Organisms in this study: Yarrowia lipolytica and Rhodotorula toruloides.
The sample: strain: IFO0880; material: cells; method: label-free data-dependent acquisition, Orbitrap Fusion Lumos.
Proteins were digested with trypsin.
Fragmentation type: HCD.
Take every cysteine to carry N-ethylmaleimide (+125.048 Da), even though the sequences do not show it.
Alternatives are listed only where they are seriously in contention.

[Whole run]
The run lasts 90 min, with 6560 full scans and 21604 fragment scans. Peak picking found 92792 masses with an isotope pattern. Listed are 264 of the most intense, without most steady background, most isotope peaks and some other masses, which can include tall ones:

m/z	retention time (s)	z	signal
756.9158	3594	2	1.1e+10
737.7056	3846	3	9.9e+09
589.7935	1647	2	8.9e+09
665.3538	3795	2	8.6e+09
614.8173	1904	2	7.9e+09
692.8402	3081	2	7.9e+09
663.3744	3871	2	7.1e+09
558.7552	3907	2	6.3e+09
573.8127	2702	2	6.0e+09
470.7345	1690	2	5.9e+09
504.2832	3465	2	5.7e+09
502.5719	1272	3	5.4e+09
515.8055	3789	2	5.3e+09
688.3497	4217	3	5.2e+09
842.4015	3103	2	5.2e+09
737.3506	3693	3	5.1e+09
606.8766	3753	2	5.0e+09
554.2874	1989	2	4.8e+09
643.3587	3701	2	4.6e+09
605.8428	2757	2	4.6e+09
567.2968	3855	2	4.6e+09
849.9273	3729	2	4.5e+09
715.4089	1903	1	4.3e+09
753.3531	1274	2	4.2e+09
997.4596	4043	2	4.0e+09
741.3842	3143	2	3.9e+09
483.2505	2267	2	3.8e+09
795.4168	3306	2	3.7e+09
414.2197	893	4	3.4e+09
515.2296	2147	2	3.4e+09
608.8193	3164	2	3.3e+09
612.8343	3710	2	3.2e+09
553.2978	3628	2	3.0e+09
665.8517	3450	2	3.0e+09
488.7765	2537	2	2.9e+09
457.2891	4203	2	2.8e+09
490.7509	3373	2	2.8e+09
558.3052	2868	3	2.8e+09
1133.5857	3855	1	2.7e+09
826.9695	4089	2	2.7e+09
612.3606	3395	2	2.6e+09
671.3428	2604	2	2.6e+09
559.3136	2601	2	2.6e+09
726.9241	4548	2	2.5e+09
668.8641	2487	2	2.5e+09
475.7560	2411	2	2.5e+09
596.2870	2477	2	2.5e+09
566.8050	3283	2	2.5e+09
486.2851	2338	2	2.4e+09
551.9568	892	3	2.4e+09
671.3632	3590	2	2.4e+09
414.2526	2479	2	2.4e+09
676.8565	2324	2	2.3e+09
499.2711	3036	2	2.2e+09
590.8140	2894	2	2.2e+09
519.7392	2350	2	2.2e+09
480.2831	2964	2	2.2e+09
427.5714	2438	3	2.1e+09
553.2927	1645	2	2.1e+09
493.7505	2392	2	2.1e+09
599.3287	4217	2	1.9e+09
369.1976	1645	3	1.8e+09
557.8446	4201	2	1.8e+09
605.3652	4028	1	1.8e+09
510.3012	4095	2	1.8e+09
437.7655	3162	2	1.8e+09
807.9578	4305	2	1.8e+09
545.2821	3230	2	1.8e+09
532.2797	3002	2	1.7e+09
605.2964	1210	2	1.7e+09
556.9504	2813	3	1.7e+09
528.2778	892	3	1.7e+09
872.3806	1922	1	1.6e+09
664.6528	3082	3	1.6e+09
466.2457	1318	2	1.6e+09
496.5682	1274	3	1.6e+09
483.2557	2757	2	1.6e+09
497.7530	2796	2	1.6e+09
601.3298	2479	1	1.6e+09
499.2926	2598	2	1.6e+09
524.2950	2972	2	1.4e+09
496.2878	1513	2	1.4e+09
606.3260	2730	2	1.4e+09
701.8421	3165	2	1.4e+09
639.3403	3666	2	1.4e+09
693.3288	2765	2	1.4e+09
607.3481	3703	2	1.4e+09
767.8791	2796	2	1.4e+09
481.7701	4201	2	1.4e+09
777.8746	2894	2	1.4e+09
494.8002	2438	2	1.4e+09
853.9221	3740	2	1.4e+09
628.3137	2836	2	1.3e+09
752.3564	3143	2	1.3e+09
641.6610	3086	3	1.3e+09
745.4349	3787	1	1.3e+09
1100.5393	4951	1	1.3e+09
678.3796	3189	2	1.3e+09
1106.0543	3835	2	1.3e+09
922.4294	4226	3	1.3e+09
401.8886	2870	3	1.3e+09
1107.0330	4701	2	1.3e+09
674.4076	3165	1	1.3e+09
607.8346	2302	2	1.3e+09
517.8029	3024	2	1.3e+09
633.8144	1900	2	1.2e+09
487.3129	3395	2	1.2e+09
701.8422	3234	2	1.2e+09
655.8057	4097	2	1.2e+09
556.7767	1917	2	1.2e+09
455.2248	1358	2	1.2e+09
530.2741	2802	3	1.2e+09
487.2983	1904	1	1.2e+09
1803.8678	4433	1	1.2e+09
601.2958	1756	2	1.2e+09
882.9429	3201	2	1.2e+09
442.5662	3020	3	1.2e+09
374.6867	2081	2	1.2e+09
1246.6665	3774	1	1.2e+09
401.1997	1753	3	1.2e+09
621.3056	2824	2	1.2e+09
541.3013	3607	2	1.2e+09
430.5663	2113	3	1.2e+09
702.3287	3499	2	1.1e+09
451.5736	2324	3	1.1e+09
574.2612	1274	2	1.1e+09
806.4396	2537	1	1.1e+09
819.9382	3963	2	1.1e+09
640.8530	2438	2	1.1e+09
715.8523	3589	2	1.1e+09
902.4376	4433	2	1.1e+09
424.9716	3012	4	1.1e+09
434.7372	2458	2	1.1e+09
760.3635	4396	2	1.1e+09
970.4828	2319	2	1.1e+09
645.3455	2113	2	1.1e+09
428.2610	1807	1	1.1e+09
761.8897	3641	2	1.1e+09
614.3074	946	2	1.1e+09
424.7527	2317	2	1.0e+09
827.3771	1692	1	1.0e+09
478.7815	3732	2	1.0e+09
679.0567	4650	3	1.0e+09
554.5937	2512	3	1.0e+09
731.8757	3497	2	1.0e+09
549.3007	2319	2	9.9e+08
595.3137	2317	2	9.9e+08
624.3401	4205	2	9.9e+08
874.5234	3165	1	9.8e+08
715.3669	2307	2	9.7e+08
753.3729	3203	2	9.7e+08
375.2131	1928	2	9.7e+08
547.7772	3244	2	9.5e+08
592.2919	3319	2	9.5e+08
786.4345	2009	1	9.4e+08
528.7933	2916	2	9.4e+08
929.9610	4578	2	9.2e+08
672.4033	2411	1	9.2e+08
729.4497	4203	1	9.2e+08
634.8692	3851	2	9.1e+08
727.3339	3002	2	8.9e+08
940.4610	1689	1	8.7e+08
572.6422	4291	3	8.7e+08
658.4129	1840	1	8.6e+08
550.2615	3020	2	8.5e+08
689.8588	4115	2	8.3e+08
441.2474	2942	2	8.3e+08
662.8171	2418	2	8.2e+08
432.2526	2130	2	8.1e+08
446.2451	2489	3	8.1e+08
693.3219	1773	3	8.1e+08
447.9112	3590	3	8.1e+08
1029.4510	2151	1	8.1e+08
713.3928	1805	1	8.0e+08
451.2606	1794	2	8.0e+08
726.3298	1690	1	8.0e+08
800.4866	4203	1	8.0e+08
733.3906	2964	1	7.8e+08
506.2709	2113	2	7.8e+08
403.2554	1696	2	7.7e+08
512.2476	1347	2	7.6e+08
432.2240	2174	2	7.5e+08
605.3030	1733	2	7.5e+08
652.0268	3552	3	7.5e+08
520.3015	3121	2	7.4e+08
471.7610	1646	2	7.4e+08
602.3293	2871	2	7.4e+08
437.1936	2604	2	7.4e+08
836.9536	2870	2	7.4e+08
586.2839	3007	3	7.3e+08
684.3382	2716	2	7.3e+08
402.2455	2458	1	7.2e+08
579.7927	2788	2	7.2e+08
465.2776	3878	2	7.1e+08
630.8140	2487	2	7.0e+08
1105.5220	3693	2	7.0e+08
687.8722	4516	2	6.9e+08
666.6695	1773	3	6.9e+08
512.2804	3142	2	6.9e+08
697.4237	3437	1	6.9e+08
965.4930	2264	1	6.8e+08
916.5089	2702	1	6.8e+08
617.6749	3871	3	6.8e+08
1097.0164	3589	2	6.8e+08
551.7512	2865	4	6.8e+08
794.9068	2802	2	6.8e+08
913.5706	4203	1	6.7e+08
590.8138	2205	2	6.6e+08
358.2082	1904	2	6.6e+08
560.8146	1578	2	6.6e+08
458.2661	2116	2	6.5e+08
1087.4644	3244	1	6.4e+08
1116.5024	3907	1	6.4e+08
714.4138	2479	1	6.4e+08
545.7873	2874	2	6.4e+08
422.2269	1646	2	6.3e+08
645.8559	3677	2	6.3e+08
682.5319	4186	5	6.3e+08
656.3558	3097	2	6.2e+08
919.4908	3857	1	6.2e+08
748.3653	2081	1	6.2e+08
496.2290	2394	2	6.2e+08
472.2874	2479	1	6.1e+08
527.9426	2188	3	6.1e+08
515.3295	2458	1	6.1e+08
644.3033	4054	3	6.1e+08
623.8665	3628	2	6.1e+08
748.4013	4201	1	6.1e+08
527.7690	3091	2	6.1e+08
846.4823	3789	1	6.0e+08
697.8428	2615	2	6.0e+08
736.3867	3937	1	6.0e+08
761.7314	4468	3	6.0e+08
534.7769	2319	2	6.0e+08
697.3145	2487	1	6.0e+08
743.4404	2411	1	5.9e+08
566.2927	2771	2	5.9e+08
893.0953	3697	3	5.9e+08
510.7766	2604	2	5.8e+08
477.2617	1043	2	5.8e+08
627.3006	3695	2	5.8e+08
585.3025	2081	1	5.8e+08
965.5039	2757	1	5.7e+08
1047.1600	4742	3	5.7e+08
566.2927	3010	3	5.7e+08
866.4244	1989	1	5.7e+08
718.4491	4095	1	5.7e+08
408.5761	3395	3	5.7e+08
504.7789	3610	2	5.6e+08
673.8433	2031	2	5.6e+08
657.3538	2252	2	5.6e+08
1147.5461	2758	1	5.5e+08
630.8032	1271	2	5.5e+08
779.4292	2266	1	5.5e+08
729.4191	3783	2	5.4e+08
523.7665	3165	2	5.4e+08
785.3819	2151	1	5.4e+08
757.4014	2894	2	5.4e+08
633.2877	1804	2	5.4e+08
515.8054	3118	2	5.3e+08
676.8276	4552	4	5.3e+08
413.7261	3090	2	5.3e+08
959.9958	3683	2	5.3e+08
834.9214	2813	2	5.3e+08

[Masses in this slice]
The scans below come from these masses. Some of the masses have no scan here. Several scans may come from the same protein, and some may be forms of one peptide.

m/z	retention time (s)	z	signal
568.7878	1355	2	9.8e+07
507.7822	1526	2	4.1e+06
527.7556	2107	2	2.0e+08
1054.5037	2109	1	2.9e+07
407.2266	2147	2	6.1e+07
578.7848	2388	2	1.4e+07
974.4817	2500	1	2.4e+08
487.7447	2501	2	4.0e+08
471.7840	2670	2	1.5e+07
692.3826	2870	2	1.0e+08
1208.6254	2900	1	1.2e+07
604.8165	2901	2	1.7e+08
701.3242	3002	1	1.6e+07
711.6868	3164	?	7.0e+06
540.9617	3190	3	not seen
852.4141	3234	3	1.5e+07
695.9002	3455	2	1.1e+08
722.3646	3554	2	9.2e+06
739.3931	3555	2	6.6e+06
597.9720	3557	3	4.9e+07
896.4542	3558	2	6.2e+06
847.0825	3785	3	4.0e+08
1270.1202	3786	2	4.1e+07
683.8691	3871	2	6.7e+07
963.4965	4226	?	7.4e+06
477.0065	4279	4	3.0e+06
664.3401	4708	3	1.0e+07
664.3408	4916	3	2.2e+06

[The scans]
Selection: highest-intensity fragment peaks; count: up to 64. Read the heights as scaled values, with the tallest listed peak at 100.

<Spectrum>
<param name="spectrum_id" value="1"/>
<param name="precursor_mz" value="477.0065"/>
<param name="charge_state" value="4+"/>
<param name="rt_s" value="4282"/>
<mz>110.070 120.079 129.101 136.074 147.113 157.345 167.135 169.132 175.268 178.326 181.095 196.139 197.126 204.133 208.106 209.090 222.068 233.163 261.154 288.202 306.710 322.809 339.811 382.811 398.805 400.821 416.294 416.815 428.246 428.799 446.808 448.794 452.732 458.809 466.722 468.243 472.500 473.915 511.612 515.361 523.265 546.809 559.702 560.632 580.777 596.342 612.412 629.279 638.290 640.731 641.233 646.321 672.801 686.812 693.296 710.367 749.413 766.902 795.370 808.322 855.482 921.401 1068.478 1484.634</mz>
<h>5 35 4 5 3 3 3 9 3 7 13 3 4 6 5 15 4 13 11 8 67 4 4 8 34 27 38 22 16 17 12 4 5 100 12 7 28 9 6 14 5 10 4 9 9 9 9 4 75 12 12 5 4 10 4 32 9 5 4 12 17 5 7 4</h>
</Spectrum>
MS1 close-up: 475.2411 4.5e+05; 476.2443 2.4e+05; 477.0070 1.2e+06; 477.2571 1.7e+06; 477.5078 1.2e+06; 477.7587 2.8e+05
Ion assignments:
147.113 y1+ +K
416.294 y3+ +LR
515.361 y4+ +V
612.412 y5+ +P
306.710 y5++
546.809 y9++
596.342 y10++ +V
710.367 y11++ +C
473.915 y11+++
766.902 y12++ +L
511.612 y12+++
560.632 y13+++ +F
129.101 y1-H2O+
208.106 b2-H2O+
209.090 b2-NH3+
795.370 b6-H2O+
466.722 b7-H2O++
523.265 b8-H2O++
580.777 b9-H2O++
638.290 b10-H2O++
686.812 b11-H2O++
472.500 precursor-H2O++++
169.132 internal PV-CO
197.126 internal PV
110.070 Imm-H
120.079 Imm-F
Candidate: QPFLCVHIDDPVLRK
Probability correct: 0.99
Source protein: RHTO0S20e01376g1_1 (RHTO0S_20e01376g, A0A061BFQ0)

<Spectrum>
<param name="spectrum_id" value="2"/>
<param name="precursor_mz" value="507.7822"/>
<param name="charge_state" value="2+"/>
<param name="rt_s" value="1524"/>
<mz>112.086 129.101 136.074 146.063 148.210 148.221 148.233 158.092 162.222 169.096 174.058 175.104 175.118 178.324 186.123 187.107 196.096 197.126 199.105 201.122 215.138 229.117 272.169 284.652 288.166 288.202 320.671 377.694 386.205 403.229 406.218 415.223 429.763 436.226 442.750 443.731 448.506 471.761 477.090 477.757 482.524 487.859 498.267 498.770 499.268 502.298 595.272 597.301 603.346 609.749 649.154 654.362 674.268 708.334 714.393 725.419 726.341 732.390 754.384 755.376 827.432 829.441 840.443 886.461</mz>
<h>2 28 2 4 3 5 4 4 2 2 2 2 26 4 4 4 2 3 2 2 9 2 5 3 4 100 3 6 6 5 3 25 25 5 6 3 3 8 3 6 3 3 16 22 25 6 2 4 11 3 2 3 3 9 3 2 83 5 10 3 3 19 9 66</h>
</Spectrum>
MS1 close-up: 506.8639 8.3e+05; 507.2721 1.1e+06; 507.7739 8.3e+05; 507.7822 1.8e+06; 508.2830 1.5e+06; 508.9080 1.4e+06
Ion assignments:
175.118 y1+ +R
403.229 y3+ +LD
502.298 y4+ +V
603.346 y5+ +T
732.390 y6+ +E
829.441 y7+ +P
415.223 y7++
886.461 y8+ +G
443.731 y8++
186.123 b2+ +KG
725.419 b7+
840.443 b8+ +D
158.092 y1-NH3+
386.205 y3-NH3+
406.218 y7-H2O++
169.096 b2-NH3+
499.268 precursor-NH3++
112.086 Imm-R-NH3
Candidate: KGPETVLDR
Probability correct: 0.99
Source protein: PCI domain-containing protein (FGENESH: predicted gene_11.246, A0A0K3CJN9)

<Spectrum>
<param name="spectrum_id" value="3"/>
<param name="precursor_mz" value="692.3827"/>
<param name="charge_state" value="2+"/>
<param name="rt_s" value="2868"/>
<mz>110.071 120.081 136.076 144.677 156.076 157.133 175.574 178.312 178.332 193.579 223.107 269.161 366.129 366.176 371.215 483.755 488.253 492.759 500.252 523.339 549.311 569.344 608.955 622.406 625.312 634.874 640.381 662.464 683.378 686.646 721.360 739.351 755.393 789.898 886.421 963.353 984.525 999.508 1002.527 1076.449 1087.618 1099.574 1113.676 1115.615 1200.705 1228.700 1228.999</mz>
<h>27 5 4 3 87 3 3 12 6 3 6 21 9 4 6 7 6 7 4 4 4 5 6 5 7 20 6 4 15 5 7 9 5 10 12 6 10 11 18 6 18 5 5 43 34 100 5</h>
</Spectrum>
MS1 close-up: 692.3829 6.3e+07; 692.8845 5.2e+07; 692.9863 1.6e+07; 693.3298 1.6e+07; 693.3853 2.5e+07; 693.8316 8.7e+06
Ion assignments: no assignments
Candidate: no reliable match

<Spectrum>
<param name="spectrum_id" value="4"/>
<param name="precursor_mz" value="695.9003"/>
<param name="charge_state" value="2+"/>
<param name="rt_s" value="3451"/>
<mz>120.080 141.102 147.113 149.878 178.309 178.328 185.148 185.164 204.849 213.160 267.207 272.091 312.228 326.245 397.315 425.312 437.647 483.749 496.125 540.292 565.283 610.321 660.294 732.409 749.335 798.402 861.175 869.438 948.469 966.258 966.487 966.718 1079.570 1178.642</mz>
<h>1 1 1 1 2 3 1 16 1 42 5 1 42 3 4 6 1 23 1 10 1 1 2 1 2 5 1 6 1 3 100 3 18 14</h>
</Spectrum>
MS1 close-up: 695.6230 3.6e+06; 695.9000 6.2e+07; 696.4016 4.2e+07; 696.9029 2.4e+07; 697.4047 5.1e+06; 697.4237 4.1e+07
Ion assignments:
147.113 y1+ +K
610.321 y6+
798.402 y8+ +ST
869.438 y9+ +A
966.487 y10+ +P
483.749 y10++
1079.570 y11+ +L
540.292 y11++
1178.642 y12+ +V
213.160 b2+ +VL
312.228 b3+ +V
425.312 b4+ +L
185.164 a2+
397.315 a4+
326.245 internal LVL
Candidate: VLVLPASTYSAAAK
Probability correct: 0.99
Source protein: assimilatory sulfite reductase (NADPH) (AAT19DRAFT_10374, A0A2T0A0H7)

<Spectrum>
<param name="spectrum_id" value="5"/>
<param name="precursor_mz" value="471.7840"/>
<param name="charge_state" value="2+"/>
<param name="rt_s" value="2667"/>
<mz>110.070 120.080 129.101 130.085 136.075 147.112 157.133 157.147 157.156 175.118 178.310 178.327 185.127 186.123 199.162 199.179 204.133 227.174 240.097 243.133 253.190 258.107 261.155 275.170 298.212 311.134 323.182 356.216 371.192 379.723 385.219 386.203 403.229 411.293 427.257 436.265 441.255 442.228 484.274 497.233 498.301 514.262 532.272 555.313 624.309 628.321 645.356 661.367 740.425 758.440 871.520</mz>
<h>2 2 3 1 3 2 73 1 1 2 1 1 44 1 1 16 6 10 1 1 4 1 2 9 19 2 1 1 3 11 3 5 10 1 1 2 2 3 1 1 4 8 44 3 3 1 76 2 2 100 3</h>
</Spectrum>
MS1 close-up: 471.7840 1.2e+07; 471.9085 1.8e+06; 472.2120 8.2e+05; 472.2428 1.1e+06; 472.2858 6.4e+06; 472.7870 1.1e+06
Ion assignments:
147.112 y1+ +K
204.133 y2+ +G
275.170 y3+ +A
403.229 y4+ +Q
532.272 y5+ +E
645.356 y6+ +L
323.182 y6++
758.440 y7+ +L
379.723 y7++
871.520 y8+ +L
436.265 y8++
185.127 b2+ +AL
298.212 b3+ +L
411.293 b4+ +L
129.101 y1-H2O+
130.085 y1-NH3+
186.123 y2-H2O+
385.219 y4-H2O+
386.203 y4-NH3+
514.262 y5-H2O+
628.321 y6-NH3+
740.425 y7-H2O+
427.257 y8-H2O++
157.133 a2+
199.179 internal LL-CO
227.174 internal LL
240.097 internal EQ-H2O
243.133 internal LE
258.107 internal EQ
356.216 internal LLE
371.192 internal LEQ
442.228 internal LEQA
484.274 internal LLEQ
Candidate: ALLLEQAGK
Probability correct: 0.99
Source protein: assimilatory sulfite reductase (NADPH) (AAT19DRAFT_10374, A0A2T0A0H7)

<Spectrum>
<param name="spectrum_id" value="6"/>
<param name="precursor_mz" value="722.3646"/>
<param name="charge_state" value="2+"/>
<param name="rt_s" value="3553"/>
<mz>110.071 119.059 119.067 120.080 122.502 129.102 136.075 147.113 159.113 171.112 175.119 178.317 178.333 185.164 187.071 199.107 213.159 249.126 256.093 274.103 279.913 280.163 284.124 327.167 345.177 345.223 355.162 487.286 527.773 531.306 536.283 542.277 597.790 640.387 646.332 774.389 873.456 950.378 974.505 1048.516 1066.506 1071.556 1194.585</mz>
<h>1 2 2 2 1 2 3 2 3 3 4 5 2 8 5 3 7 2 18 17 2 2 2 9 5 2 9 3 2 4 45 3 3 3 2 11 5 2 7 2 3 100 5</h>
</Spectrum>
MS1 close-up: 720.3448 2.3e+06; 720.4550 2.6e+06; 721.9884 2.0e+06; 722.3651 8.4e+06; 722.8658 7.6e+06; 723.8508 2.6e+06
Ion assignments:
175.119 y1+ +R
345.223 y3+ +AV
531.306 y4+ +W
646.332 y5+ +D
774.389 y6+ +Q
873.456 y7+ +V
974.505 y8+ +T
1071.556 y9+ +P
536.283 y9++
187.071 b2+ +AD
274.103 b3+ +S
527.773 y9-NH3++
256.093 b3-H2O+
355.162 b4-H2O+
171.112 internal AV
199.107 internal PT
Candidate: ADSVPTVQDWAVR
Probability correct: 0.99
Source protein: assimilatory sulfite reductase (NADPH) (AAT19DRAFT_10374, A0A2T0A0H7)

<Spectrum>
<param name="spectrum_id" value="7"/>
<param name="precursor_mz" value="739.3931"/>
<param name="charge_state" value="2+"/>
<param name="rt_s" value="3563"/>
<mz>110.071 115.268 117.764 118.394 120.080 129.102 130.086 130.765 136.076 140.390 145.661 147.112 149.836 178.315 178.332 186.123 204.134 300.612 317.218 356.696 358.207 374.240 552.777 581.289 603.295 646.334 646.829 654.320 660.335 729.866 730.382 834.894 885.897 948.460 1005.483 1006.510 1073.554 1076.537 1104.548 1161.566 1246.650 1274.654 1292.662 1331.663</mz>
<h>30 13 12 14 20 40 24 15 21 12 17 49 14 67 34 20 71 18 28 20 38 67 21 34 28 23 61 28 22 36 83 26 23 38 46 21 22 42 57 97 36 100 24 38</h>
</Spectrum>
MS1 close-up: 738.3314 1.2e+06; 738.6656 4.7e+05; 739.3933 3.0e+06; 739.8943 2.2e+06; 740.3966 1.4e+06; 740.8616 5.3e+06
Ion assignments:
147.112 y1+ +K
204.134 y2+ +G
317.218 y3+ +L
374.240 y4+ +G
1006.510 y10+
948.460 b8+
1005.483 b9+ +G
1104.548 b10+ +V
552.777 b10++
1161.566 b11+ +G
581.289 b11++
1274.654 b12+ +L
1331.663 b13+ +G
129.102 y1-H2O+
130.086 y1-NH3+
186.123 y2-H2O+
1292.662 y12-NH3+
646.334 y12-H2O++
646.829 y12-NH3++
730.382 precursor-H2O++
120.080 Imm-F
Candidate: PAFREEFAGVGLGK
Probability correct: 0.99
Source protein: PCI domain-containing protein (FGENESH: predicted gene_11.246, A0A0K3CJN9)

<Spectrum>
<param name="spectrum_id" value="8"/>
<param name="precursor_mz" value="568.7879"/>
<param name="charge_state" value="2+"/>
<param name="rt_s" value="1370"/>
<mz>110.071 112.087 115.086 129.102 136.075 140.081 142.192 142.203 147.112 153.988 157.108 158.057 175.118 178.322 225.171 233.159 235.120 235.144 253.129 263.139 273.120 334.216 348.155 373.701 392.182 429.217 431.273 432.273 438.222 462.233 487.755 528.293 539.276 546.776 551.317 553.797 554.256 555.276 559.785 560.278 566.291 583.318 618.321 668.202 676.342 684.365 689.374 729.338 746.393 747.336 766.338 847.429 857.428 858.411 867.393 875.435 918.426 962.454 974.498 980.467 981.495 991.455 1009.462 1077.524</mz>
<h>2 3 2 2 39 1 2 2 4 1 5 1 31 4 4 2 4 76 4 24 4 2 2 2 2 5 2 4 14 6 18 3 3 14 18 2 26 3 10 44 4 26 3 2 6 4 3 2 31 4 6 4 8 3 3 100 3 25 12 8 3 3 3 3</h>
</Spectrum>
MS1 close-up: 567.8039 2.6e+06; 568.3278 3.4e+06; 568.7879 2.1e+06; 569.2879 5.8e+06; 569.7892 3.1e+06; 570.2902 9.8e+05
Ion assignments:
175.118 y1+ +R
554.256 y4+ +TYD
766.338 y6+ +PD
980.467 y8+ +LT
583.318 b5+
684.365 b6+ +T
847.429 b7+ +Y
962.454 b8+ +D
157.108 y1-H2O+
273.120 y2-NH3+
566.291 b5-NH3+
559.785 precursor-H2O++
560.278 precursor-NH3++
112.087 Imm-R-NH3
136.075 Imm-Y
Candidate: RLTPDTYDR
Probability correct: 0.99
Source protein: assimilatory sulfite reductase (NADPH) (AAT19DRAFT_10374, A0A2T0A0H7)

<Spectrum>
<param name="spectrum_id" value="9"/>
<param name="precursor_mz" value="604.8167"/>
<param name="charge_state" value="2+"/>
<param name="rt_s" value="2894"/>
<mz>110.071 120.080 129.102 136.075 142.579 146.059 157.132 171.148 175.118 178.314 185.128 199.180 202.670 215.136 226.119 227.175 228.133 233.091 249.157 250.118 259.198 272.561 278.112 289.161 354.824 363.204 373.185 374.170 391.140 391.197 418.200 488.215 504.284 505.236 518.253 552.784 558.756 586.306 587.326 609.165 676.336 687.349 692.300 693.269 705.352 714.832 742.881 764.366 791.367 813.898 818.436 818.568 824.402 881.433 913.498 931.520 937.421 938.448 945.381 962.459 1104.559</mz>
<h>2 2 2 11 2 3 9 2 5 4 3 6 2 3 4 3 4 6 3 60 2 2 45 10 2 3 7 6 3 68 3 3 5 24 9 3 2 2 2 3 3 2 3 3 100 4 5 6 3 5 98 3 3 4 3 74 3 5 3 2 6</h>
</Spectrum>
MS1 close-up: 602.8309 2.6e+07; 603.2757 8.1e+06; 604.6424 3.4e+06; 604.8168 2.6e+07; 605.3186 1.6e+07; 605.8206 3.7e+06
Ion assignments:
175.118 y1+ +R
289.161 y2+ +N
418.200 y3+ +E
505.236 y4+ +S
705.352 y6+ +TV
818.436 y7+ +I
931.520 y8+ +L
278.112 b2+ +NY
391.197 b3+ +L
504.284 b4+ +I
488.215 y4-NH3+
687.349 y6-H2O+
913.498 y8-H2O+
373.185 b3-H2O+
374.170 b3-NH3+
250.118 a2+
363.204 a3+
199.180 internal LI-CO
227.175 internal LI
136.075 Imm-Y
Candidate: NYLITVSENR
Probability correct: 0.99
Source protein: assimilatory sulfite reductase (NADPH) (AAT19DRAFT_10374, A0A2T0A0H7)

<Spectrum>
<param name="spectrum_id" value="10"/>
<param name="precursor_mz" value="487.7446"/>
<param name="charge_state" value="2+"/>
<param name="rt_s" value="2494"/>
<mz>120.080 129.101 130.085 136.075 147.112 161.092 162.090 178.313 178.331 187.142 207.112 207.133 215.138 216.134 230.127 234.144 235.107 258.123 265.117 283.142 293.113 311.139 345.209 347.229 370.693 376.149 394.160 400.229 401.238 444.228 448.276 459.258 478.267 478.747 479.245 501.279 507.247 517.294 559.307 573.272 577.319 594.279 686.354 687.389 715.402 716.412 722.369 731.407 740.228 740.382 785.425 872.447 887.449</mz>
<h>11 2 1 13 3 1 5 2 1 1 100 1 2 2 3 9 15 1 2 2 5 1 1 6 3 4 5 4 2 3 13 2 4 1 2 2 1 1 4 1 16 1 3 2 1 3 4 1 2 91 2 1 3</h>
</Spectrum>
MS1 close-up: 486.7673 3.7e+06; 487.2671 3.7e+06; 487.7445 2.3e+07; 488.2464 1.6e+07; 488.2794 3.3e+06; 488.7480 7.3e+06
Ion assignments:
147.112 y1+ +K
234.144 y2+ +S
347.229 y3+ +L
448.276 y4+ +T
577.319 y5+ +E
740.382 y6+ +Y
370.693 y6++
887.449 y7+ +F
444.228 y7++
235.107 b2+ +SF
129.101 y1-H2O+
130.085 y1-NH3+
216.134 y2-H2O+
559.307 y5-H2O+
722.369 y6-H2O+
207.112 a2+
187.142 internal TL-CO
215.138 internal TL
265.117 internal YE-CO
283.142 internal FY-CO
293.113 internal YE
311.139 internal FY
376.149 internal YET-H2O
394.160 internal YET
507.247 internal YETL
120.080 Imm-F
136.075 Imm-Y
Candidate: SFYETLSK
Probability correct: 0.99
Source protein: assimilatory sulfite reductase (NADPH) (AAT19DRAFT_10374, A0A2T0A0H7)

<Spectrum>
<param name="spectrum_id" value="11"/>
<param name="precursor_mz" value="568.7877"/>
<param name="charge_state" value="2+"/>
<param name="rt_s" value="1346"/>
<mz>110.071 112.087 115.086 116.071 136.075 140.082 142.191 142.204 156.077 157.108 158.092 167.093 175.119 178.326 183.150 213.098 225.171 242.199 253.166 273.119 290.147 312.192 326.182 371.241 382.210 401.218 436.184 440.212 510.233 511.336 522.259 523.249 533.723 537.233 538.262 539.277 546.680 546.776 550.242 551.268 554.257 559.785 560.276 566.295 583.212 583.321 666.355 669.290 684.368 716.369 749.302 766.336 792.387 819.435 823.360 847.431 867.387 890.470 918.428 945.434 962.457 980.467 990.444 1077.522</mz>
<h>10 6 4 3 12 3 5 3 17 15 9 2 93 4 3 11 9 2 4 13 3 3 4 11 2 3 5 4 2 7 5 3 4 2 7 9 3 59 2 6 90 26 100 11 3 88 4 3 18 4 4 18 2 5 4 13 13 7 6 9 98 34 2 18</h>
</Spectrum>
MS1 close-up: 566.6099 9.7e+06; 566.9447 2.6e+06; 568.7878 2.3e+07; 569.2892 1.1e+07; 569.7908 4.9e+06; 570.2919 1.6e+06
The same precursor as scan 8 and at about the same time. Recurring here: scan 8's b5+, b6+, b7+, b8+, y1+, y4+, y6+ and y8+.
Ion assignments:
175.119 y1+ +R
290.147 y2+ +D
554.257 y4+ +TY
669.290 y5+ +D
766.336 y6+ +P
867.387 y7+ +T
980.467 y8+ +L
371.241 b3+ +RLT
583.321 b5+ +PD
684.368 b6+ +T
847.431 b7+ +Y
962.457 b8+ +D
157.108 y1-H2O+
158.092 y1-NH3+
273.119 y2-NH3+
436.184 y3-NH3+
537.233 y4-NH3+
253.166 b2-NH3+
566.295 b5-NH3+
666.355 b6-H2O+
945.434 b8-NH3+
242.199 a2+
819.435 a7+
559.785 precursor-H2O++
560.276 precursor-NH3++
312.192 internal LTP
112.087 Imm-R-NH3
136.075 Imm-Y
Candidate: RLTPDTYDR
Probability correct: 0.99
Source protein: assimilatory sulfite reductase (NADPH) (AAT19DRAFT_10374, A0A2T0A0H7)

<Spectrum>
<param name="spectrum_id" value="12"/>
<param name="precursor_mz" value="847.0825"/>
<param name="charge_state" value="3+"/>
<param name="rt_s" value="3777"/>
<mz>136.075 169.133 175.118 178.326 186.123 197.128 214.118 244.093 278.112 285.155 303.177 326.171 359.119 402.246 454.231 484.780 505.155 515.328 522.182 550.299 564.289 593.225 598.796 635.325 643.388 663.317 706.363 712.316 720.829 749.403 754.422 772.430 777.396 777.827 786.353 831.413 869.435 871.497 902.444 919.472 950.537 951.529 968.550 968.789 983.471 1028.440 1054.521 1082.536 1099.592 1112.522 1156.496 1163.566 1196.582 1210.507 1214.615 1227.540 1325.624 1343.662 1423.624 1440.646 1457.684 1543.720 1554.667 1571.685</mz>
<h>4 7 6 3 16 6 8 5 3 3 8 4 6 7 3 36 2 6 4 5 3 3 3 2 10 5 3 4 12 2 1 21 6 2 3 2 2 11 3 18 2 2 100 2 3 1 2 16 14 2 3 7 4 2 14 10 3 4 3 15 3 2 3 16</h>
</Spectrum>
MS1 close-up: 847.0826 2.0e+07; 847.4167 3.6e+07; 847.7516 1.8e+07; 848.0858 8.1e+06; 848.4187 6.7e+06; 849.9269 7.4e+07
Ion assignments:
175.118 y1+ +R
303.177 y2+ +Q
402.246 y3+ +V
515.328 y4+ +L
643.388 y5+ +Q
772.430 y6+ +E
871.497 y7+ +V
968.550 y8+ +P
484.780 y8++
1099.592 y9+ +M
550.299 y9++
1214.615 y10+ +D
1343.662 y11+ +E
1163.566 y20++
214.118 b2+ +NV
285.155 b3+ +A
777.396 b7+
919.472 b9+ +AA
1082.536 b10+ +Y
1196.582 b11+ +N
598.796 b11++
1325.624 b12+ +E
663.317 b12++
1440.646 b13+ +D
720.829 b13++
1571.685 b14+ +M
786.353 b14++
754.422 y6-H2O+
950.537 y8-H2O+
951.529 y8-NH3+
831.413 b8-NH3+
902.444 b9-NH3+
1423.624 b13-NH3+
712.316 b13-NH3++
1554.667 b14-NH3+
777.827 b14-NH3++
186.123 a2+
749.403 a7+
169.133 internal PV-CO
197.128 internal PV
244.093 internal NE
278.112 internal YN
326.171 internal PVE
359.119 internal NED
454.231 internal PVEQ
522.182 internal YNED
136.075 Imm-Y
Candidate: NVAQNHLAAYNEDMPVEQLVQR
Probability correct: 0.99
Source protein: BY PROTMAP: gi|472581615|gb|EMS19343.1| 20S proteasome subunit alpha 3 [Rhodosporidium toruloides NP11] gi|647403034|emb|CDR49208.1| RHTO0S24e00738g1_1 [Rhodosporidium toruloides] (FGENESH: predicted gene_9.484, A0A0K3CKT1)

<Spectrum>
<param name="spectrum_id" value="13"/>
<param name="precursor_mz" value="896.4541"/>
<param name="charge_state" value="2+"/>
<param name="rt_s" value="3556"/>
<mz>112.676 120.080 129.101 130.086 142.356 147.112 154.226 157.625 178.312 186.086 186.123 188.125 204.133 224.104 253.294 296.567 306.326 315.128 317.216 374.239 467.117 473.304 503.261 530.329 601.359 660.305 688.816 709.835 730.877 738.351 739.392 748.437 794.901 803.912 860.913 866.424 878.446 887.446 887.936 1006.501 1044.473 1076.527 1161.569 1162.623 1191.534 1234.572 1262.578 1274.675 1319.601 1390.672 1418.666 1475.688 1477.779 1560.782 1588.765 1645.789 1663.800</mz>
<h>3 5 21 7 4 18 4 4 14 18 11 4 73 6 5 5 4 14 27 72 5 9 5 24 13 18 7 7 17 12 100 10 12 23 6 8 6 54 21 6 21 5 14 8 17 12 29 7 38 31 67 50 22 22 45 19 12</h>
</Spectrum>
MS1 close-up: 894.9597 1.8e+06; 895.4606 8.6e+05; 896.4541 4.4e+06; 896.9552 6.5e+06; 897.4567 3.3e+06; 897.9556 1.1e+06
Against scan 7, the neutral mass is about 314.12 Da heavier. The peaks in common include scan 7's y1+, y2+, y3+, y4+ and y10+. Moved by the same mass, divided by the ion's charge: scan 7's b8+ to 1262.578 (b11+ here), b9+ to 1319.601 (b12+ here), b10+ to 1418.666 (b13+ here), b10++ to 709.835 (b13++ here), b11+ to 1475.688 (b14+ here).
Ion assignments:
147.112 y1+ +K
204.133 y2+ +G
317.216 y3+ +L
374.239 y4+ +G
473.304 y5+ +V
530.329 y6+ +G
601.359 y7+ +A
748.437 y8+ +F
1006.501 y10+ +EE
1162.623 y11+ +R
1477.779 y14+ +PAF
739.392 y14++
803.912 y15++ +E
186.086 b2+ +AN
315.128 b3+ +E
1044.473 b9+
1191.534 b10+ +F
1262.578 b11+ +A
1319.601 b12+ +G
660.305 b12++
1418.666 b13+ +V
709.835 b13++
1475.688 b14+ +G
738.351 b14++
1588.765 b15+ +L
794.901 b15++
1645.789 b16+ +G
129.101 y1-H2O+
130.086 y1-NH3+
186.123 y2-H2O+
730.877 y14-NH3++
1390.672 a13+
1560.782 a15+
887.446 precursor-H2O++
887.936 precursor-NH3++
120.080 Imm-F
Candidate: ANEPAFREEFAGVGLGK
Probability correct: 0.99
Source protein: PCI domain-containing protein (FGENESH: predicted gene_11.246, A0A0K3CJN9)

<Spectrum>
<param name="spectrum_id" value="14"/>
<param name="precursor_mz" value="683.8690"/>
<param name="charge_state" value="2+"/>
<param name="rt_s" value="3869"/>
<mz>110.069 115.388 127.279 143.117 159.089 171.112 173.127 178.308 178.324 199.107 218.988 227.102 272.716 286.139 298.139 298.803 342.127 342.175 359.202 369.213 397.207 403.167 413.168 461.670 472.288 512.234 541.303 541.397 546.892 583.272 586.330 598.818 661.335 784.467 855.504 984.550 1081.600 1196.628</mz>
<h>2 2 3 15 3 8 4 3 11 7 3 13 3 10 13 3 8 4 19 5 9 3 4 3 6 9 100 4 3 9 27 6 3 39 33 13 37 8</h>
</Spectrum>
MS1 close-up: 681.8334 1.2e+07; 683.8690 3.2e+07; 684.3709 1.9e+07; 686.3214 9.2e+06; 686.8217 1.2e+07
Ion assignments:
359.202 y3+ +PSR
472.288 y4+ +L
586.330 y5+ +N
784.467 y7+ +VV
855.504 y8+ +A
984.550 y9+ +E
1081.600 y10+ +P
541.303 y10++
1196.628 y11+ +D
598.818 y11++
171.112 b2+ +GL
286.139 b3+ +D
512.234 b5+ +PE
583.272 b6+ +A
342.175 y3-NH3+
143.117 a2+
199.107 internal PE-CO
227.102 internal PE
298.139 internal PEA
342.127 internal DPE
397.207 internal PEAV
413.168 internal DPEA
Candidate: GLDPEAVVNLPSR
Probability correct: 0.99
Source protein: assimilatory sulfite reductase (NADPH) (AAT19DRAFT_10374, A0A2T0A0H7)

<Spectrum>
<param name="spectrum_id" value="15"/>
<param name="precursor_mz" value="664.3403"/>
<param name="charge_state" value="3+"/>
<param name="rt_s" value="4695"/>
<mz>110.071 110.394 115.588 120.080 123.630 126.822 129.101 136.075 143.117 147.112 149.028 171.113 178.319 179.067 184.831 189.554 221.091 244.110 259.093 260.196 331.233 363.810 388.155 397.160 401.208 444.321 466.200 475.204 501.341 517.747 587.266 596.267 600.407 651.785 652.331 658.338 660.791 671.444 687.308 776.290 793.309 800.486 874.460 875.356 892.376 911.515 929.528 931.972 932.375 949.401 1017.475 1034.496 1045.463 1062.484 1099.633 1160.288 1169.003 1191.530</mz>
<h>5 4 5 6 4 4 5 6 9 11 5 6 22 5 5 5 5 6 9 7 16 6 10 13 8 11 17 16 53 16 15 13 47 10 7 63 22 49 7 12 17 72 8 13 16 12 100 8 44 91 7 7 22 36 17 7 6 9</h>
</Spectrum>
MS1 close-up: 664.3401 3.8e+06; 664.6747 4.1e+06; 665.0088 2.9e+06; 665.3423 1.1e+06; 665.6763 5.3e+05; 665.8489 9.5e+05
Ion assignments:
147.112 y1+ +K
260.196 y2+ +L
331.233 y3+ +A
444.321 y4+ +L
501.341 y5+ +G
600.407 y6+ +V
671.444 y7+ +A
800.486 y8+ +E
929.528 y9+ +E
1099.633 y11+ +GI
874.460 y16++
931.972 y17++ +D
793.309 b6+
397.160 b6++
892.376 b7+ +V
949.401 b8+ +G
475.204 b8++
1062.484 b9+ +I
1191.530 b10+ +E
596.267 b10++
660.791 b11++ +E
129.101 y1-H2O+
911.515 y9-H2O+
776.290 b6-NH3+
388.155 b6-H2O++
875.356 b7-NH3+
932.375 b8-NH3+
466.200 b8-H2O++
1045.463 b9-NH3+
587.266 b10-H2O++
651.785 b11-H2O++
687.308 b12-H2O++
658.338 precursor-H2O+++
143.117 internal GI-CO
171.113 internal GI
259.093 internal EE
136.075 Imm-Y
Candidate: QDYRDDVGIEEAVGLALK
Probability correct: 0.99
Source protein: BY PROTMAP: gi|472581615|gb|EMS19343.1| 20S proteasome subunit alpha 3 [Rhodosporidium toruloides NP11] gi|647403034|emb|CDR49208.1| RHTO0S24e00738g1_1 [Rhodosporidium toruloides] (FGENESH: predicted gene_9.484, A0A0K3CKT1)

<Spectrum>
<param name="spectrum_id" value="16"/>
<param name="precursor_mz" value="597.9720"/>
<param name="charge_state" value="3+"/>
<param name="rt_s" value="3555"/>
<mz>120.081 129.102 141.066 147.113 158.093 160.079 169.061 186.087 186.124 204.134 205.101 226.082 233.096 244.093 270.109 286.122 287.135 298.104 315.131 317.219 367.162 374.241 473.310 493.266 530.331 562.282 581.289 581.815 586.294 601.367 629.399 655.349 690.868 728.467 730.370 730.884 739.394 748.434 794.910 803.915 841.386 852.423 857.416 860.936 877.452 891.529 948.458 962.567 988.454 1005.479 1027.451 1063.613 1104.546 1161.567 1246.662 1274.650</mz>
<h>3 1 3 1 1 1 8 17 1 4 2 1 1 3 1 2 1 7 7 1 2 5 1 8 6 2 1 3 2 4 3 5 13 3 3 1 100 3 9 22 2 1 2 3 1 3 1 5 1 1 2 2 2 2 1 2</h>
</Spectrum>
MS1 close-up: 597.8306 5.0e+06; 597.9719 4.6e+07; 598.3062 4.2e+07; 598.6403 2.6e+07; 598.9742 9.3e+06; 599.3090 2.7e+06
The same neutral mass as scan 13, in a different charge state and at about the same time. The peaks in common include that scan's y3+, y4+, y5+, y6+, y7+, y8+, y14++ and y15++.
Ion assignments:
147.113 y1+ +K
204.134 y2+ +G
317.219 y3+ +L
374.241 y4+ +G
473.310 y5+ +V
530.331 y6+ +G
601.367 y7+ +A
748.434 y8+ +F
581.815 y11++ +REE
655.349 y12++ +F
690.868 y13++ +A
739.394 y14++ +P
493.266 y14+++
803.915 y15++ +E
860.936 y16++ +N
186.087 b2+ +AN
315.131 b3+ +E
129.102 y1-H2O+
186.124 y2-H2O+
730.884 y14-NH3++
794.910 y15-H2O++
852.423 y16-NH3++
169.061 b2-NH3+
298.104 b3-NH3+
1027.451 b9-NH3+
158.093 a2+
287.135 a3+
226.082 internal NE-H2O
244.093 internal NE
120.081 Imm-F
Candidate: ANEPAFREEFAGVGLGK
Probability correct: 0.99
Source protein: PCI domain-containing protein (FGENESH: predicted gene_11.246, A0A0K3CJN9)
Further peaks fit a co-eluting peptide: MTAYVANALIK (2+), giving b2+ 233.096, y6+ 629.399, y7+ 728.467, y8+ 891.529, y9+ 962.567, y10+ 1063.613

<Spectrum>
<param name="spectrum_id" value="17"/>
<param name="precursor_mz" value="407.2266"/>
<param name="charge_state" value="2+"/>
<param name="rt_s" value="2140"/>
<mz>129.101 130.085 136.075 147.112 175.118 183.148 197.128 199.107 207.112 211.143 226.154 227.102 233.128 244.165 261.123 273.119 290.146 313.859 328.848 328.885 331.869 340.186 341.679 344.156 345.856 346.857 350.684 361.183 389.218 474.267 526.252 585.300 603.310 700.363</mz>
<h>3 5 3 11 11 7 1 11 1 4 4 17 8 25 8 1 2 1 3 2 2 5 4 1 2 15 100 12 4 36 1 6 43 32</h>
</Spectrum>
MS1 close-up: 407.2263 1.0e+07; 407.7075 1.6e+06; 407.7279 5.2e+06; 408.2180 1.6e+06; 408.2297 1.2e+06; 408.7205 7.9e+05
Ion assignments:
175.118 y1+ +R
290.146 y2+ +D
361.183 y3+ +A
474.267 y4+ +I
603.310 y5+ +E
700.363 y6+ +P
350.684 y6++
211.143 b2+ +LP
340.186 b3+ +E
273.119 y2-NH3+
344.156 y3-NH3+
585.300 y5-H2O+
341.679 y6-H2O++
183.148 a2+
199.107 internal PE-CO
227.102 internal PE
526.252 internal PEIAD
Candidate: LPEIADR
Probability correct: 0.95
Source protein: PCI domain-containing protein (FGENESH: predicted gene_11.246, A0A0K3CJN9)

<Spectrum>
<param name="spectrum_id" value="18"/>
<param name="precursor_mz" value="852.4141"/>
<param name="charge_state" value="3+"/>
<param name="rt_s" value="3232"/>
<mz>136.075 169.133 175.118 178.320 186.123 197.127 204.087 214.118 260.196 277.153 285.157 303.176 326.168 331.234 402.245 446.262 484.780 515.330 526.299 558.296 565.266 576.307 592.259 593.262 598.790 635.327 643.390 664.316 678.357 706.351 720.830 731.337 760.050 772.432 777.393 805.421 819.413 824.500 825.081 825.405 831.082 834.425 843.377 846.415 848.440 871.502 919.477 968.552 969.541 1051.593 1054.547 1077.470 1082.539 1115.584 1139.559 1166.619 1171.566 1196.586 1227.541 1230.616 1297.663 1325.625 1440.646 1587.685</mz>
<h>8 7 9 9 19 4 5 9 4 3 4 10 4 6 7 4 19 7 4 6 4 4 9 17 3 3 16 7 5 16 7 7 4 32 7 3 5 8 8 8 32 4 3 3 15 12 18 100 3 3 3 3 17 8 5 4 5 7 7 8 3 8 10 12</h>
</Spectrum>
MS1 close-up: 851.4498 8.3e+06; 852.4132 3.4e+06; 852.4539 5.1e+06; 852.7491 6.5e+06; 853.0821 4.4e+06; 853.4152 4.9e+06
Compared with scan 12, this peptide measures about 15.99 Da heavier. Recurring here: that scan's y2+, y3+, y4+, y5+, y6+, y7+, y8+ and y8++. Shifted by that mass, divided by the ion's charge: scan 12's b14+ to 1587.685, y9+ to 1115.584, y9++ to 558.296, y10+ to 1230.616, y20++ to 1171.566.
Ion assignments:
175.118 y1+ +R
303.176 y2+ +Q
402.245 y3+ +V
515.330 y4+ +L
643.390 y5+ +Q
772.432 y6+ +E
871.502 y7+ +V
968.552 y8+ +P
484.780 y8++
1115.584 y9+ +M(+15.99)
558.296 y9++
1230.616 y10+ +D
1171.566 y20++
214.118 b2+ +NV
285.157 b3+ +A
664.316 b6+ +QNH
777.393 b7+ +L
848.440 b8+ +A
919.477 b9+ +A
1082.539 b10+ +Y
1196.586 b11+ +N
598.790 b11++
1325.625 b12+ +E
1440.646 b13+ +D
720.830 b13++
1587.685 b14+ +M(+15.99)
1051.593 y9-CH4SO+
526.299 y9-CH4SO++
1166.619 y10-CH4SO+
1139.559 y20-CH4SO++
186.123 a2+
1054.547 a10+
831.082 precursor-CH4SO+++
846.415 precursor-H2O+++
169.133 internal PV-CO
197.127 internal PV
136.075 Imm-Y
Candidate: NVAQNHLAAYNEDM(+15.99)PVEQLVQR
Probability correct: 0.99
Source protein: BY PROTMAP: gi|472581615|gb|EMS19343.1| 20S proteasome subunit alpha 3 [Rhodosporidium toruloides NP11] gi|647403034|emb|CDR49208.1| RHTO0S24e00738g1_1 [Rhodosporidium toruloides] (FGENESH: predicted gene_9.484, A0A0K3CKT1)

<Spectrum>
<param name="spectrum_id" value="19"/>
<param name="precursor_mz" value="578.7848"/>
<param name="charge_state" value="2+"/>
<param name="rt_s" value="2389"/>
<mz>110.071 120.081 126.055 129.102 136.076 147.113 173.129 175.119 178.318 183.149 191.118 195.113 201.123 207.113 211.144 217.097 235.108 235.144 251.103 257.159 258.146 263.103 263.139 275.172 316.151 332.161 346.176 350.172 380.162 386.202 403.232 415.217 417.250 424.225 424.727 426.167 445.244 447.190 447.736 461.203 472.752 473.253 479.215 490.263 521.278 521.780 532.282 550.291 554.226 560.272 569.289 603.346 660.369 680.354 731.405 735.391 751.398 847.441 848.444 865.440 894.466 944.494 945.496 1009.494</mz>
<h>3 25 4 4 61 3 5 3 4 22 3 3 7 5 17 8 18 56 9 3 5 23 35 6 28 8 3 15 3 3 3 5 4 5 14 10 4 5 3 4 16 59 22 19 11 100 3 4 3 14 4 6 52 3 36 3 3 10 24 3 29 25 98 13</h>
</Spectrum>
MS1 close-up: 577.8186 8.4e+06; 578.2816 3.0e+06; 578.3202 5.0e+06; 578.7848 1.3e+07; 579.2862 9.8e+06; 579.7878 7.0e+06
Ion assignments:
147.113 y1+ +K
275.172 y2+ +Q
403.232 y3+ +Q
490.263 y4+ +S
603.346 y5+ +I
660.369 y6+ +G
731.405 y7+ +A
894.466 y8+ +Y
447.736 y8++
1009.494 y9+ +D
263.103 b2+ +FD
426.167 b3+ +Y
554.226 b5+ +AG
129.102 y1-H2O+
257.159 y2-H2O+
258.146 y2-NH3+
386.202 y3-NH3+
235.108 a2+
120.081 Imm-F
136.076 Imm-Y
Candidate: FDYAGISQQK
Probability correct: 0.99
Source protein: Proteophosphoglycan ppg4 (FGENESH: predicted gene_5.406, A0A0K3CEM5)

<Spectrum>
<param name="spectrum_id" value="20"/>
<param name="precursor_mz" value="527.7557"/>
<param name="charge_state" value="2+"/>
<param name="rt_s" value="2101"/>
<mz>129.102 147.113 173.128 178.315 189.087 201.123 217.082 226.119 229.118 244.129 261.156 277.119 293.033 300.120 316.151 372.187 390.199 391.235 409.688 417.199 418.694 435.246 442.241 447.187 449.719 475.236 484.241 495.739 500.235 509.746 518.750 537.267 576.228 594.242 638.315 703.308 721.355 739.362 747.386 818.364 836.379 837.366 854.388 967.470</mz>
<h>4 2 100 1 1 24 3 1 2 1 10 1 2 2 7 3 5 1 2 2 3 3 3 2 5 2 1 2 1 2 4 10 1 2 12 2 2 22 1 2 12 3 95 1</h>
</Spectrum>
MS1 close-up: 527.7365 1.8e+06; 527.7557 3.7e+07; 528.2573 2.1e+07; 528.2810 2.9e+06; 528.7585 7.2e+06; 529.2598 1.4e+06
Ion assignments:
147.113 y1+ +K
261.156 y2+ +N
390.199 y3+ +E
537.267 y4+ +F
638.315 y5+ +T
739.362 y6+ +T
854.388 y7+ +D
967.470 y8+ +L
484.241 y8++
201.123 b2+ +SL
316.151 b3+ +D
417.199 b4+ +T
129.102 y1-H2O+
244.129 y2-NH3+
372.187 y3-H2O+
721.355 y6-H2O+
836.379 y7-H2O+
837.366 y7-NH3+
418.694 y7-H2O++
475.236 y8-H2O++
500.235 b5-H2O+
173.128 a2+
518.750 precursor-H2O++
189.087 internal DT-CO
217.082 internal DT
229.118 internal LD
277.119 internal FE
Candidate: SLDTTFENK
Probability correct: 0.99
Source protein: assimilatory sulfite reductase (NADPH) (AAT19DRAFT_10374, A0A2T0A0H7)

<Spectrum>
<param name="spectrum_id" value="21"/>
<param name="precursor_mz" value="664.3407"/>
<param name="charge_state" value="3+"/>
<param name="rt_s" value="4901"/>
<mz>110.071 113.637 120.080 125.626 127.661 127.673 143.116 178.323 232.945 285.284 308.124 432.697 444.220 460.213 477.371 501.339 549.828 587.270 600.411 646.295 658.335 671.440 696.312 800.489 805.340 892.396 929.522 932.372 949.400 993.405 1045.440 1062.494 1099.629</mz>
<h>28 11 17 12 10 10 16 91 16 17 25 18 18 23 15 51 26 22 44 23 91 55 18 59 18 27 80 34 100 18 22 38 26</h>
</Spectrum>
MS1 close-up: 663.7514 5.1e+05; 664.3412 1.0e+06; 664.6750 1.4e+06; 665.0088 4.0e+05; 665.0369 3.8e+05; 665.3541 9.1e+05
The same precursor as scan 15, but 3 min later. The peaks in common include scan 15's b8+, b9+, y5+, y6+, y7+, y8+, y9+ and y11+.
Ion assignments:
501.339 y5+
600.411 y6+ +V
671.440 y7+ +A
800.489 y8+ +E
929.522 y9+ +E
1099.629 y11+ +GI
892.396 b7+
949.400 b8+ +G
1062.494 b9+ +I
696.312 b12++ +EEA
932.372 b8-NH3+
1045.440 b9-NH3+
587.270 b10-H2O++
658.335 precursor-H2O+++
Candidate: QDYRDDVGIEEAVGLALK
Probability correct: 0.90
Source protein: BY PROTMAP: gi|472581615|gb|EMS19343.1| 20S proteasome subunit alpha 3 [Rhodosporidium toruloides NP11] gi|647403034|emb|CDR49208.1| RHTO0S24e00738g1_1 [Rhodosporidium toruloides] (FGENESH: predicted gene_9.484, A0A0K3CKT1)

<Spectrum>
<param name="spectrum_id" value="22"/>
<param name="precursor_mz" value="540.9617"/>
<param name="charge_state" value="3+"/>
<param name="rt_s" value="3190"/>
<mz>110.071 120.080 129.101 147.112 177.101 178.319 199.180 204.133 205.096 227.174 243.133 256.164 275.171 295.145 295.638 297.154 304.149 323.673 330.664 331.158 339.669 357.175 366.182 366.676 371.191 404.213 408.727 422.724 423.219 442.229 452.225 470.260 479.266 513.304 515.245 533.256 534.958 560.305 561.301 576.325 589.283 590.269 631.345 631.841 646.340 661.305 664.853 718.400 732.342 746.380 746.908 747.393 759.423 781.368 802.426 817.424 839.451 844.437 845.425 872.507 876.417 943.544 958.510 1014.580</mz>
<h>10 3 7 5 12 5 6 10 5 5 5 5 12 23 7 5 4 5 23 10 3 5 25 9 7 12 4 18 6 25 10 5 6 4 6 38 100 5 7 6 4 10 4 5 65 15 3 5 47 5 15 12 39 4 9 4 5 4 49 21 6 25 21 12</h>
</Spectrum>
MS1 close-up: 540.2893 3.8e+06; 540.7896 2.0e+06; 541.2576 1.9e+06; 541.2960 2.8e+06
Against scan 5, this peptide measures about 678.31 Da heavier. Shared peaks include that scan's y1+, y2+ and y3+.
Ion assignments:
147.112 y1+ +K
204.133 y2+ +G
275.171 y3+ +A
404.213 y4+ +Q(+0.98)
533.256 y5+ +E
646.340 y6+ +L
323.673 y6++
759.423 y7+ +L
872.507 y8+ +L
943.544 y9+ +A
1014.580 y10+ +A
576.325 y11++ +H
718.400 y14++ +GVQ
746.908 y15++ +G
304.149 b6++
339.669 b7++ +A
129.101 y1-H2O+
515.245 y5-H2O+
631.345 y12-H2O++
631.841 y12-NH3++
452.225 b5-H2O+
589.283 b6-H2O+
590.269 b6-NH3+
295.145 b6-H2O++
295.638 b6-NH3++
661.305 b7-NH3+
330.664 b7-H2O++
331.158 b7-NH3++
732.342 b8-NH3+
366.182 b8-H2O++
366.676 b8-NH3++
844.437 b9-H2O+
845.425 b9-NH3+
422.724 b9-H2O++
423.219 b9-NH3++
958.510 b10-NH3+
479.266 b10-H2O++
664.853 b13-H2O++
534.958 precursor-H2O+++
199.180 internal LL-CO
227.174 internal LL
243.133 internal LE
256.164 internal AAL
110.071 Imm-H
Candidate: QGGVQHAALLLEQ(+0.98)AGK
Probability correct: 0.99
Source protein: assimilatory sulfite reductase (NADPH) (AAT19DRAFT_10374, A0A2T0A0H7)

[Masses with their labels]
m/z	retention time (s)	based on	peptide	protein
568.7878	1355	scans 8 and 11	RLTPDTYDR	assimilatory sulfite reductase (NADPH) (A0A2T0A0H7)
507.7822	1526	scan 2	KGPETVLDR	PCI domain-containing protein (A0A0K3CJN9)
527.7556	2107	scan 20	SLDTTFENK	assimilatory sulfite reductase (NADPH) (A0A2T0A0H7)
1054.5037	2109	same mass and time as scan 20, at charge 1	SLDTTFENK	assimilatory sulfite reductase (NADPH) (A0A2T0A0H7)
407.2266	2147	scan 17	LPEIADR	PCI domain-containing protein (A0A0K3CJN9)
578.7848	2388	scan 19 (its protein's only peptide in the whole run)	FDYAGISQQK	Proteophosphoglycan ppg4 (A0A0K3CEM5) (rests on one peptide)
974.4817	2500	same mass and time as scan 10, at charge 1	SFYETLSK	assimilatory sulfite reductase (NADPH) (A0A2T0A0H7)
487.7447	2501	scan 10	SFYETLSK	assimilatory sulfite reductase (NADPH) (A0A2T0A0H7)
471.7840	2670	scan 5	ALLLEQAGK	assimilatory sulfite reductase (NADPH) (A0A2T0A0H7)
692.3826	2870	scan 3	unlabelled	-
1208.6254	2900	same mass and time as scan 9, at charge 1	NYLITVSENR	assimilatory sulfite reductase (NADPH) (A0A2T0A0H7)
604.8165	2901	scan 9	NYLITVSENR	assimilatory sulfite reductase (NADPH) (A0A2T0A0H7)
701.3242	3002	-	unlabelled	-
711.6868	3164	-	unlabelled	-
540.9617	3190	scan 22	QGGVQHAALLLEQ(+0.98)AGK	assimilatory sulfite reductase (NADPH) (A0A2T0A0H7)
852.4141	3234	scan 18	NVAQNHLAAYNEDM(+15.99)PVEQLVQR	BY PROTMAP: gi|472581615|gb|EMS19343.1| 20S proteasome subunit alpha 3 [Rhodosporidium toruloides NP11] gi|647403034|emb|CDR49208.1| RHTO0S24e00738g1_1 [Rhodosporidium toruloides] (A0A0K3CKT1)
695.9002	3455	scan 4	VLVLPASTYSAAAK	assimilatory sulfite reductase (NADPH) (A0A2T0A0H7)
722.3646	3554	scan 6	ADSVPTVQDWAVR	assimilatory sulfite reductase (NADPH) (A0A2T0A0H7)
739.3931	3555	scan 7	PAFREEFAGVGLGK	PCI domain-containing protein (A0A0K3CJN9)
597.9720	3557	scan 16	ANEPAFREEFAGVGLGK	PCI domain-containing protein (A0A0K3CJN9)
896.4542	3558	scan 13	ANEPAFREEFAGVGLGK	PCI domain-containing protein (A0A0K3CJN9)
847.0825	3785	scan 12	NVAQNHLAAYNEDMPVEQLVQR	BY PROTMAP: gi|472581615|gb|EMS19343.1| 20S proteasome subunit alpha 3 [Rhodosporidium toruloides NP11] gi|647403034|emb|CDR49208.1| RHTO0S24e00738g1_1 [Rhodosporidium toruloides] (A0A0K3CKT1)
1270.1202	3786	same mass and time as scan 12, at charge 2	NVAQNHLAAYNEDMPVEQLVQR	BY PROTMAP: gi|472581615|gb|EMS19343.1| 20S proteasome subunit alpha 3 [Rhodosporidium toruloides NP11] gi|647403034|emb|CDR49208.1| RHTO0S24e00738g1_1 [Rhodosporidium toruloides] (A0A0K3CKT1)
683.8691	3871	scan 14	GLDPEAVVNLPSR	assimilatory sulfite reductase (NADPH) (A0A2T0A0H7)
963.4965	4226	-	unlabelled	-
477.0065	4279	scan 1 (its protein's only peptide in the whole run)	QPFLCVHIDDPVLRK	RHTO0S20e01376g1_1 (A0A061BFQ0) (rests on one peptide)
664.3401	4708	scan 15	QDYRDDVGIEEAVGLALK	BY PROTMAP: gi|472581615|gb|EMS19343.1| 20S proteasome subunit alpha 3 [Rhodosporidium toruloides NP11] gi|647403034|emb|CDR49208.1| RHTO0S24e00738g1_1 [Rhodosporidium toruloides] (A0A0K3CKT1)
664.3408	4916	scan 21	QDYRDDVGIEEAVGLALK	BY PROTMAP: gi|472581615|gb|EMS19343.1| 20S proteasome subunit alpha 3 [Rhodosporidium toruloides NP11] gi|647403034|emb|CDR49208.1| RHTO0S24e00738g1_1 [Rhodosporidium toruloides] (A0A0K3CKT1)

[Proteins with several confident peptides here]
- Scans 2, 7, 13, 16 and 17: 4 peptides of PCI domain-containing protein (FGENESH: predicted gene_11.246, A0A0K3CJN9). These scans cover residues 777-793, 1061-1067 and 1299-1307 of its 1445 residues.
- Scans 4, 5, 6, 8, 9, 10, 11, 14, 20 and 22: 9 peptides of assimilatory sulfite reductase (NADPH) (AAT19DRAFT_10374, A0A2T0A0H7). These scans cover residues 278-291, 367-379, 445-460, 682-690, 699-717, 758-770 and 798-805 of its 1427 residues.
- Scans 12, 15, 18 and 21: 2 peptides of BY PROTMAP: gi|472581615|gb|EMS19343.1| 20S proteasome subunit alpha 3 [Rhodosporidium toruloides NP11] gi|647403034|emb|CDR49208.1| RHTO0S24e00738g1_1 [Rhodosporidium toruloides] (FGENESH: predicted gene_9.484, A0A0K3CKT1). These scans cover residues 155-176 and 240-257 of its 319 residues.